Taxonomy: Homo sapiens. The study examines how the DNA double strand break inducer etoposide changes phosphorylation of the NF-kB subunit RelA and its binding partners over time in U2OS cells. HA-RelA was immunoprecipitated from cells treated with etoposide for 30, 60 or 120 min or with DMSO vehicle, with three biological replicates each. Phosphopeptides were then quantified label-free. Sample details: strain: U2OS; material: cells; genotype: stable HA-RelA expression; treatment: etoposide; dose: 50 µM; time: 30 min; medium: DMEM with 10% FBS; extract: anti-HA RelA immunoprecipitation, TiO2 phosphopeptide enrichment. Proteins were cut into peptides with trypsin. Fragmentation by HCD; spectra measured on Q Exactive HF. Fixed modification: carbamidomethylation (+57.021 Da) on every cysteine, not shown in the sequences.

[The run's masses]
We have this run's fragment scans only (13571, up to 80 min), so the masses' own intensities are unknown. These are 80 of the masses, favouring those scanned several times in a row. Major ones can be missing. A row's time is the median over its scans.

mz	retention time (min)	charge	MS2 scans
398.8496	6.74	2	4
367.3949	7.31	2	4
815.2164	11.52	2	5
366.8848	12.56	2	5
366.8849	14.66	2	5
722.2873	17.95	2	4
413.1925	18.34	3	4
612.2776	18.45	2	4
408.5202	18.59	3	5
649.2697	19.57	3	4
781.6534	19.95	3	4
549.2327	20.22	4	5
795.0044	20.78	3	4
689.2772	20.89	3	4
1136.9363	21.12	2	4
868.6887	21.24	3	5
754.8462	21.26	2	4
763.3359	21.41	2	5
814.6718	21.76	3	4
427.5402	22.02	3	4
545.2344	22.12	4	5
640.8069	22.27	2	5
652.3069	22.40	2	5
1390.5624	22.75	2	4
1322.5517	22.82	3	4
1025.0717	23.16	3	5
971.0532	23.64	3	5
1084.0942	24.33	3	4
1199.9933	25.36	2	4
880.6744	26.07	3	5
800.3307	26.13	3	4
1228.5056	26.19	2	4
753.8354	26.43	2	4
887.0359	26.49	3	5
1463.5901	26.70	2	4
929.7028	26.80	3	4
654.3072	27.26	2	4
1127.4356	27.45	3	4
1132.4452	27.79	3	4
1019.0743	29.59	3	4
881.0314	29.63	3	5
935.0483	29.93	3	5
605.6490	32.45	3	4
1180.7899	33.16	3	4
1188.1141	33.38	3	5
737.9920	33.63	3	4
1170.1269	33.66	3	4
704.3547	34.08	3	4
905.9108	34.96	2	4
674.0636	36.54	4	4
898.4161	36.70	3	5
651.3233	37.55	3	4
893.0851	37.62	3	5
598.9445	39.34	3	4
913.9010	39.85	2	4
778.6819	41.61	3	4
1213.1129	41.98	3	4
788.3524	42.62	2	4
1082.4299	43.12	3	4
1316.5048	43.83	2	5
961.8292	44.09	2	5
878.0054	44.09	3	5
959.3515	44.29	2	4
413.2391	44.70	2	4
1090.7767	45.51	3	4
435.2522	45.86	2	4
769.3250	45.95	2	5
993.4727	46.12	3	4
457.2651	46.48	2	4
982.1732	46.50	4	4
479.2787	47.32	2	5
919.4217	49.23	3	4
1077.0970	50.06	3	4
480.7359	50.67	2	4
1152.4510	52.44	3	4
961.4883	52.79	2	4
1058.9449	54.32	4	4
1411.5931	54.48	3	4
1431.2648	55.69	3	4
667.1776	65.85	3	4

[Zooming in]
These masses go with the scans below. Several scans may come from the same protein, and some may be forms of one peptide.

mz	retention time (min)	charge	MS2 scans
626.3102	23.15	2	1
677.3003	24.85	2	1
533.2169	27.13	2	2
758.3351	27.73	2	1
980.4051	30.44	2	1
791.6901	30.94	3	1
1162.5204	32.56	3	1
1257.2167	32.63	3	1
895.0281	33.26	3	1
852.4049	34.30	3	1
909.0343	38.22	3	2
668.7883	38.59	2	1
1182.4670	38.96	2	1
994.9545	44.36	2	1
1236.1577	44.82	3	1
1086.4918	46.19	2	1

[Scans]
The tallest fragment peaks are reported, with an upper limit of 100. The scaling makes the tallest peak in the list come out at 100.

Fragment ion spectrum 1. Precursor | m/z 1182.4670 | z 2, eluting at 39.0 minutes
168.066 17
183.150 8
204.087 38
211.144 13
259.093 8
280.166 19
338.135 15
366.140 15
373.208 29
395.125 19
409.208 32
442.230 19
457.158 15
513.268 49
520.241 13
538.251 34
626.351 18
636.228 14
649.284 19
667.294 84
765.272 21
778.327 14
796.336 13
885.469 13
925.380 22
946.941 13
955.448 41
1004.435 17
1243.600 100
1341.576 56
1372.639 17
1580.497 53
Assignments:
mz,ion
373.21,y3
1341.58,y12
259.09,b2
636.23,b5
765.27,b6
442.23,y4-H3PO4
513.27,y5-H3PO4
626.35,y6-H3PO4
885.47,y9-H3PO4
1243.60,y12-H3PO4
1372.64,y13-H3PO4
1004.44,y18-H3PO4++
338.14,b3-H2O
538.25,b5-H3PO4
667.29,b6-H3PO4
796.34,b7-H3PO4
925.38,b8-H3PO4
183.15,int(PL-CO)
211.14,int(PL)
What it could be: {"EEPLS(+79.97)EEEPCTSTAIAS(+79.97)PEK": 0.99}

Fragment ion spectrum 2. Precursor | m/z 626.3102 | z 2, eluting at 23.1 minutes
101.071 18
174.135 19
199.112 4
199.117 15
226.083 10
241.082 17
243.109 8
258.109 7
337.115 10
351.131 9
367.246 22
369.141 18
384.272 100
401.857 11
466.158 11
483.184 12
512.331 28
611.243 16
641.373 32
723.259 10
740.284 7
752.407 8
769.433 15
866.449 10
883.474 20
Assignments: no assignments
What it could be: not identified

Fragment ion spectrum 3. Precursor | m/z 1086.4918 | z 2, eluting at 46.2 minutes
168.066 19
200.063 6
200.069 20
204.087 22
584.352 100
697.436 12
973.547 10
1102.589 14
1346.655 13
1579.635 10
Assignments:
mz,ion
584.35,y5
697.44,y6
973.55,y8
1102.59,y9
1346.66,y11
What it could be: {"LLSS(+79.97)ESEDEEEFIPLAQR": 0.40, "LLS(+79.97)SESEDEEEFIPLAQR": 0.30, "LLSSES(+79.97)EDEEEFIPLAQR": 0.20}
Same sequence; the site is what is uncertain.

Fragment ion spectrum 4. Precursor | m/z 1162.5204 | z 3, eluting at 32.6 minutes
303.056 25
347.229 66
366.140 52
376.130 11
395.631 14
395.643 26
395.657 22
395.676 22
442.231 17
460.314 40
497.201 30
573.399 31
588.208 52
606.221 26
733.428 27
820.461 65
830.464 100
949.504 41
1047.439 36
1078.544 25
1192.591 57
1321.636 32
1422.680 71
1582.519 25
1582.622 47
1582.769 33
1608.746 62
Assignments:
mz,ion
347.23,y3
460.31,y4
573.40,y5
733.43,y6
820.46,y7
949.50,y8
1078.54,y9
1192.59,y10
1321.64,y11
1422.68,y12
1608.75,y14
606.22,b6
1047.44,b11
588.21,b6-H2O
376.13,int(SGCA)
442.23,int(PTSGV)
What it could be: {"TESGCAPTSGVTQTNGNNTGETENEESCLLISK": 0.90}

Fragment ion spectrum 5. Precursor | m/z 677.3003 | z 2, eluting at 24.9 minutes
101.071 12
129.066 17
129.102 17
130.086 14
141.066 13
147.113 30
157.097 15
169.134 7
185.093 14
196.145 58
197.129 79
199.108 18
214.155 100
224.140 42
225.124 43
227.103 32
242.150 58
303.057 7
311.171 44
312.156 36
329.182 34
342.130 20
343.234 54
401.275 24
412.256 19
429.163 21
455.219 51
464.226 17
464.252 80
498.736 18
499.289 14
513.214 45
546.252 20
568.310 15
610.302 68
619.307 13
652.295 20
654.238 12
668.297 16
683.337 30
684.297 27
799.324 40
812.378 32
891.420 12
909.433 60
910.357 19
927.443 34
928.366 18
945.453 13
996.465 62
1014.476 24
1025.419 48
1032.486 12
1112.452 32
Assignments:
mz,ion
147.11,y1
343.23,y3
684.30,y6
799.32,y7
928.37,y8
1025.42,y9
513.21,y9++
1112.45,y10
242.15,b2
329.18,b3
129.10,y1-H2O
130.09,y1-NH3
412.26,y4-H3PO4
499.29,y5-H3PO4
910.36,y8-H2O
927.44,y9-H3PO4
464.23,y9-H3PO4++
1014.48,y10-H3PO4
224.14,b2-H2O
225.12,b2-NH3
311.17,b3-H2O
312.16,b3-NH3
652.30,b6-H2O
101.07,a1
214.16,a2
668.30,parent-H2O++
157.10,int(SP-CO)
169.13,int(PV-CO)
185.09,int(SP)
197.13,int(PV)
199.11,int(PE-CO)
227.10,int(PE)
342.13,int(PED)
429.16,int(SPED)
What it could be: {"QLSPEDSSS(+79.97)PVK": 0.95}

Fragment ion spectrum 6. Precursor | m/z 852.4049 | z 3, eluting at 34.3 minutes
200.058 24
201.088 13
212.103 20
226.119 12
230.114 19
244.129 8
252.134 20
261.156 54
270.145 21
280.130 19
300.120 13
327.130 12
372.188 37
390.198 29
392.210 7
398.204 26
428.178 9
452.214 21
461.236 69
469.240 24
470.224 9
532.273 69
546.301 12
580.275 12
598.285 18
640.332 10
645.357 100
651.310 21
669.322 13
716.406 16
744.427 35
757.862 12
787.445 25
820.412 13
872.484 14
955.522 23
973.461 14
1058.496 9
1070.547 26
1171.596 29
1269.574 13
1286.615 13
Assignments:
mz,ion
261.16,y2
390.20,y3
461.24,y4
532.27,y5
645.36,y6
744.43,y7
872.48,y8
1269.57,y11
201.09,b2
470.22,b5
598.29,b6
669.32,b7
1286.62,b13
244.13,y2-NH3
372.19,y3-H2O
955.52,y9-H3PO4
1070.55,y10-H3PO4
1171.60,y11-H3PO4
280.13,b3-H2O
452.21,b5-H2O
580.28,b6-H2O
651.31,b7-H2O
270.15,a3
212.10,int(TQ-H2O)
230.11,int(TQ)
398.20,int(PATQ)
469.24,int(PATQA)
What it could be: {"EAPATQASSTTQLTDT(+79.97)QVLAAENK": 0.95}

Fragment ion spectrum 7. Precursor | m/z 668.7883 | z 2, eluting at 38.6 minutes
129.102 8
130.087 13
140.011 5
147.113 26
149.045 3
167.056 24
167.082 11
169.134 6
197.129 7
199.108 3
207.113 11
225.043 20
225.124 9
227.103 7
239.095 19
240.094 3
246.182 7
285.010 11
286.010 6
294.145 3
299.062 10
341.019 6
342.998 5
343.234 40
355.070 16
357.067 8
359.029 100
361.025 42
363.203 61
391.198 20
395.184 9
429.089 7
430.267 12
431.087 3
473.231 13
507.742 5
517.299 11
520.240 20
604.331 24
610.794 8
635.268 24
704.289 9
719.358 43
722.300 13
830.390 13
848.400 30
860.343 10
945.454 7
Compared with scan 5, this peptide measures about 17.02 Da lighter. Shared peaks include that scan's y1 and y3. Shifted by that mass: scan 5's b2 to 225.12.
Assignments:
mz,ion
147.11,y1
246.18,y2
343.23,y3
430.27,y4
517.30,y5
604.33,y6
719.36,y7
848.40,y8
945.45,y9
473.23,y9++
225.12,b2
129.10,y1-H2O
130.09,y1-NH3
830.39,y8-H2O
507.74,y10-H3PO4++
207.11,b2-H2O
294.15,b3-H3PO4
391.20,b4-H3PO4
520.24,b5-H3PO4
635.27,b6-H3PO4
722.30,b7-H3PO4
197.13,a2
199.11,int(PE-CO)
227.10,int(PE)
What it could be: {"(-17.03)-QLS(+79.97)PEDSSSPVK": 0.99}

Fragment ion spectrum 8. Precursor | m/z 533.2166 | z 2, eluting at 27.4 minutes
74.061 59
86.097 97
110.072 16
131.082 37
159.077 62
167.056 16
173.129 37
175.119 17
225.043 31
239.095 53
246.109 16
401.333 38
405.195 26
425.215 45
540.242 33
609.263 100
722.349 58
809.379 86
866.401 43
Assignments:
mz,ion
175.12,y1
425.22,y3
540.24,y4
159.08,b2
246.11,b3
609.26,y5-H3PO4
722.35,y6-H3PO4
809.38,y7-H3PO4
405.20,y7-H3PO4++
866.40,y8-H3PO4
74.06,a1
131.08,a2
86.10,imm. L/I
What it could be: {"TGSLS(+79.97)DYSR": 0.99}

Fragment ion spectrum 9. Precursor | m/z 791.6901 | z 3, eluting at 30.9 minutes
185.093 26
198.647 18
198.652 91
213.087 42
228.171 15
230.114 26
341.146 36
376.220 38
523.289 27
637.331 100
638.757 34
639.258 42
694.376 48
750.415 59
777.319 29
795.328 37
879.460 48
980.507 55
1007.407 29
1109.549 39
Assignments:
mz,ion
376.22,y3
523.29,y4
637.33,y5
750.42,y6
879.46,y7
980.51,y8
1109.55,y9
228.17,b2
795.33,b7
1007.41,b9
777.32,b7-H2O
185.09,int(SP)
213.09,int(PD)
230.11,int(TQ)
341.15,int(PDQ)
What it could be: {"KVS(+79.97)PESSPDQEETEINFTQK": 0.65, "KVSPESS(+79.97)PDQEETEINFTQK": 0.30, "KVSPES(+79.97)SPDQEETEINFTQK": 0.05}
Same sequence; the site is what is uncertain.

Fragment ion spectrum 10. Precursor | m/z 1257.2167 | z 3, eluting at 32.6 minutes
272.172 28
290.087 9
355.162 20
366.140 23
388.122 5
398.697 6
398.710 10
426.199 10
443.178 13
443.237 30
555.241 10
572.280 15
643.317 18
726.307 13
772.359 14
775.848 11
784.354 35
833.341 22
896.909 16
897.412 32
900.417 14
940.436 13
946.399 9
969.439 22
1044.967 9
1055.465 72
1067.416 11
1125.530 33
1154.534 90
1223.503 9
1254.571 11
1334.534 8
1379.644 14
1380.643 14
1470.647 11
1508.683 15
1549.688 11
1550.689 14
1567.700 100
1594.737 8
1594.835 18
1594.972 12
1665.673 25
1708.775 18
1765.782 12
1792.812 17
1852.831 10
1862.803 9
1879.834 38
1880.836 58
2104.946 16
Assignments:
mz,ion
272.17,y2
443.24,y4
572.28,y5
643.32,y6
772.36,y7
900.42,y8
1067.42,y9
1223.50,y11
1665.67,y15
833.34,y15++
940.44,b8
1055.47,b9
1154.53,b10
1379.64,b12
1508.68,b13
1708.78,b15
1765.78,b16
1879.83,b17
2104.95,b19
969.44,y9-H3PO4
1125.53,y11-H3PO4
1254.57,y12-H3PO4
1334.53,y12-H2O
1470.65,y14-H3PO4
1567.70,y15-H3PO4
784.35,y15-H3PO4++
1792.81,y17-H3PO4
896.91,y17-H3PO4++
1862.80,b17-NH3
1550.69,b29-H3PO4++
355.16,int(PQE)
426.20,int(PQEA)
443.18,int(PSEE)
555.24,int(PQEAE)
897.41,y17-H3PO4++ isotope
1380.64,b12 isotope
1880.84,b17 isotope
What it could be: {"AEEDRPLEDVPQEAEGNPQPSEEGVS(+79.97)QEAEGNPR": 0.99}

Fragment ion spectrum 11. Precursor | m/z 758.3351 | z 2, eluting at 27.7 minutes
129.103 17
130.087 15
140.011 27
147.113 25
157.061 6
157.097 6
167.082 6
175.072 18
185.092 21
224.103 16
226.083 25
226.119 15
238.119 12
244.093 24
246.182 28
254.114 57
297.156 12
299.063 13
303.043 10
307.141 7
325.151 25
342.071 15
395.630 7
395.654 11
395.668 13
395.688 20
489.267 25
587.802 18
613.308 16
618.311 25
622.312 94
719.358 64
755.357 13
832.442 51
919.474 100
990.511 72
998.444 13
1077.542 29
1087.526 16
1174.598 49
Assignments:
mz,ion
147.11,y1
246.18,y2
489.27,y4
618.31,y5
719.36,y6
832.44,y7
919.47,y8
990.51,y9
1077.54,y10
1174.60,y11
587.80,y11++
175.07,b2
342.07,b3
129.10,y1-H2O
130.09,y1-NH3
622.31,y12-H3PO4++
157.06,b2-H2O
244.09,b3-H3PO4
157.10,int(PS-CO)
167.08,int(PS-H2O)
185.09,int(PS)
What it could be: {"SSS(+79.97)PSASLTENEVK": 0.98}

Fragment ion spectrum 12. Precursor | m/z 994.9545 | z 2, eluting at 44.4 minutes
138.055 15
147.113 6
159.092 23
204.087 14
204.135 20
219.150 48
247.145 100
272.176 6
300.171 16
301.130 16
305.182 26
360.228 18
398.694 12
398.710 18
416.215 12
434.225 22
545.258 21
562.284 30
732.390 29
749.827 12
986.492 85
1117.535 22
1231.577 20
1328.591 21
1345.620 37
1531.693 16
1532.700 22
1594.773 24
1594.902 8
Assignments:
mz,ion
147.11,y1
204.14,y2
305.18,y3
434.23,y4
562.28,y5
732.39,y7
247.15,b2
360.23,b3
416.22,y4-H2O
545.26,y5-NH3
986.49,y10-H3PO4
1117.54,y11-H3PO4
1231.58,y12-H3PO4
1345.62,y13-H3PO4
1531.69,y14-H3PO4
219.15,a2
272.18,int(IW-CO)
300.17,int(IW)
301.13,int(WN)
159.09,imm. W
1532.70,y14-H3PO4 isotope
What it could be: {"VFIWNNMGS(+79.97)QGIQETGK": 0.99}

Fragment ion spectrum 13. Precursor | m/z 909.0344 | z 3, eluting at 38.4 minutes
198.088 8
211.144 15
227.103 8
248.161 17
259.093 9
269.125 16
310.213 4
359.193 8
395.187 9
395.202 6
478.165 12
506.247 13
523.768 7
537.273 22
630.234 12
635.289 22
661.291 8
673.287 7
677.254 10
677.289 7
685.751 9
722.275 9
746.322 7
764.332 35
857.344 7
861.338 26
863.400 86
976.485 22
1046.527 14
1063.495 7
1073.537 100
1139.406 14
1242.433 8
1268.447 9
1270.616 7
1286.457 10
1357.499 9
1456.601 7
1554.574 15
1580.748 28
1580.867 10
Assignments:
mz,ion
248.16,y2
506.25,y4
635.29,y5
764.33,y6
863.40,y7
976.49,y8
1073.54,y9
537.27,y9++
677.29,b6
1286.46,b11
1357.50,b12
359.19,y3-H2O
746.32,y6-H2O
1270.62,y11-H3PO4
861.34,b8-H3PO4
1139.41,b10-H2O
1268.45,b11-H2O
1554.57,b14-H3PO4
211.14,int(PI)
227.10,int(PE)
259.09,int(EE)
310.21,int(PIV)
What it could be: {"(+42.01)-AAPEEHDS(+79.97)PTEAS(+79.97)QPIVEEEETK": 0.85, "(+42.01)-AAPEEHDS(+79.97)PT(+79.97)EASQPIVEEEETK": 0.10}
Same sequence; the site is what is uncertain.

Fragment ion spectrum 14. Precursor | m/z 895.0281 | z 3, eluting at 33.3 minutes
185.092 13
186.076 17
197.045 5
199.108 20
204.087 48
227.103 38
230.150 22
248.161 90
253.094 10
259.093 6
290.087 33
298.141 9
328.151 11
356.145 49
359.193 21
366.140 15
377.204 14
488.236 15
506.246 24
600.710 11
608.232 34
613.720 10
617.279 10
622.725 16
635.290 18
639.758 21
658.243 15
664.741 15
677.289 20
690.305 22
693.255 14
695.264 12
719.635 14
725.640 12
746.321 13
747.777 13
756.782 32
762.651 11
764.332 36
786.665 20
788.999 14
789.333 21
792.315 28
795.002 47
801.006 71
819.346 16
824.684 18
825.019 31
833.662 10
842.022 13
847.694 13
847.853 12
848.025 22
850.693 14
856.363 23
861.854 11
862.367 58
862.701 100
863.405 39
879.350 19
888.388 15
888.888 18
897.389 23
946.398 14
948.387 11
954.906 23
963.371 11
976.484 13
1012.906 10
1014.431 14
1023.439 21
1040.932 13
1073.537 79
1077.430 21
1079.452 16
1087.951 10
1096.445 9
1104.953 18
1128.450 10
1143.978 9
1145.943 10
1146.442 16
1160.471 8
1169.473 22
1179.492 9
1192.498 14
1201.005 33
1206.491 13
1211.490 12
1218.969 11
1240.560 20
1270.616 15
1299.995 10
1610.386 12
Compared with scan 13, this peptide measures about 42.02 Da lighter. Recurring here: that scan's y2, y4, y6, y7, y8 and y9.
Assignments:
mz,ion
248.16,y2
377.20,y3
506.25,y4
764.33,y6
863.41,y7
976.48,y8
1073.54,y9
622.73,b11++
658.24,b12++
230.15,y2-H2O
359.19,y3-H2O
488.24,y4-H2O
746.32,y6-H2O
1270.62,y11-H3PO4
613.72,b11-H2O++
756.78,b14-H3PO4++
861.85,b16-H3PO4++
1104.95,b20-H3PO4++
1169.47,b21-H3PO4++
862.37,parent-H3PO4+++
298.14,int(APE)
328.15,int(PTE)
356.15,int(PEE)
608.23,int(PEEHD)
862.70,parent-H3PO4+++ isotope
What it could be: {"AAPEEHDS(+79.97)PTEAS(+79.97)QPIVEEEETK": 0.75, "AAPEEHDS(+79.97)PT(+79.97)EASQPIVEEEETK": 0.10}
Same sequence; the site is what is uncertain.

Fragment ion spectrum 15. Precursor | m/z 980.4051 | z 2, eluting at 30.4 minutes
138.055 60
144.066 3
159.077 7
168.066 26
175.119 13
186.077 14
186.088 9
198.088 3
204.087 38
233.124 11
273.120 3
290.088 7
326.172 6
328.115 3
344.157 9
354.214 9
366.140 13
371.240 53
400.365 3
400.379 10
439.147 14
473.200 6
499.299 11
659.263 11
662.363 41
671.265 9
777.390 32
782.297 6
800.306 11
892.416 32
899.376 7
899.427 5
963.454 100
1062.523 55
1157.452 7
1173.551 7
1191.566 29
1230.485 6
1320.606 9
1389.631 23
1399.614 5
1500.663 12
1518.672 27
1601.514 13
Assignments:
mz,ion
175.12,y1
371.24,y3
499.30,y4
662.36,y5
777.39,y6
892.42,y7
963.45,y8
1062.52,y9
1191.57,y10
1320.61,y11
159.08,b2
344.16,b4
473.20,b5
354.21,y3-NH3
1173.55,y10-H2O
1389.63,y12-H3PO4
1518.67,y13-H3PO4
198.09,b3-H2O
671.27,b7-H3PO4
800.31,b8-H3PO4
899.38,b9-H3PO4
186.09,int(GQ)
273.12,int(SGQ)
What it could be: {"ASGQES(+79.97)EEVADDYQPVR": 0.99}

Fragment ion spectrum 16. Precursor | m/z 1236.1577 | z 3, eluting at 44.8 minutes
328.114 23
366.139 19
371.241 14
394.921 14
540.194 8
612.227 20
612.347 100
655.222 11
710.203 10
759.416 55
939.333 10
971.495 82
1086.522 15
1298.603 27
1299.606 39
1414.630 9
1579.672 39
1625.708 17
Assignments:
mz,ion
371.24,y3
612.35,y6
759.42,y7
971.50,y9
1086.52,y10
1298.60,y12
1625.71,y15
328.11,int(DDP)
540.19,int(PDDPD)
655.22,int(PDDPDD)
710.20,int(PS(+79.97)QSDD)
1299.61,y12 isotope
What it could be: {"FFNSSGSSDASIGDPS(+79.97)QSDDPDDPDDPDFPGSPVR": 0.10, "FFNS(+79.97)SGSSDASIGDPSQSDDPDDPDDPDFPGSPVR": 0.10, "FFNSS(+79.97)GSSDASIGDPSQSDDPDDPDDPDFPGSPVR": 0.10, "FFNSSGSSDAS(+79.97)IGDPSQSDDPDDPDDPDFPGSPVR": 0.10}
Same sequence; the site is what is uncertain.

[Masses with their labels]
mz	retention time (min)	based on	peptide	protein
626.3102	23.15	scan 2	unlabelled	-
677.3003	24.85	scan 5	QLSPEDSSS(+79.97)PVK	EME1
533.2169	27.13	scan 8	TGSLS(+79.97)DYSR	KLF13
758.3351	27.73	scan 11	SSS(+79.97)PSASLTENEVK	a variant or close relative of NSD2
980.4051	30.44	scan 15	ASGQES(+79.97)EEVADDYQPVR	RNF168
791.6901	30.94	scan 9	KVS(+79.97)PESSPDQEETEINFTQK (site uncertain)	RNF168
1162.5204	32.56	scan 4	TESGCAPTSGVTQTNGNNTGETENEESCLLISK	RNF168
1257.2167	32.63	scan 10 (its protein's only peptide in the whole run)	AEEDRPLEDVPQEAEGNPQPSEEGVS(+79.97)QEAEGNPR	TCEAL8 (rests on one peptide)
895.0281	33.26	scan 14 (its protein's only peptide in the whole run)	AAPEEHDS(+79.97)PTEAS(+79.97)QPIVEEEETK (site uncertain)	DDX47 (rests on one peptide)
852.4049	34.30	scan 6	EAPATQASSTTQLTDT(+79.97)QVLAAENK	MAGED2
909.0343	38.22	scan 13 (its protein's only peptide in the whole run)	(+42.01)-AAPEEHDS(+79.97)PTEAS(+79.97)QPIVEEEETK (site uncertain)	DDX47 (rests on one peptide)
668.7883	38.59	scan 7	(-17.03)-QLS(+79.97)PEDSSSPVK	EME1
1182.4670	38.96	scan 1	EEPLS(+79.97)EEEPCTSTAIAS(+79.97)PEK	NOP58
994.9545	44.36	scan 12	VFIWNNMGS(+79.97)QGIQETGK	ZBTB10
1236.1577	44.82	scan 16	FFNSSGSSDASIGDPS(+79.97)QSDDPDDPDDPDFPGSPVR (only a guess)	HASPIN, if the peptide is right
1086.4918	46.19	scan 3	LLSS(+79.97)ESEDEEEFIPLAQR (site uncertain)	EME1

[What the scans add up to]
- Scans 3, 5 and 7: 2 peptides of Structure-specific endonuclease subunit EME1 (EME1, Q96AY2). These scans cover residues 82-99 and 109-120 of its 570 residues.
- Scans 4, 9 and 15: 3 peptides of E3 ubiquitin-protein ligase RNF168 (RNF168, Q8IYW5). These scans cover residues 92-108, 351-383 and 409-428 of its 571 residues.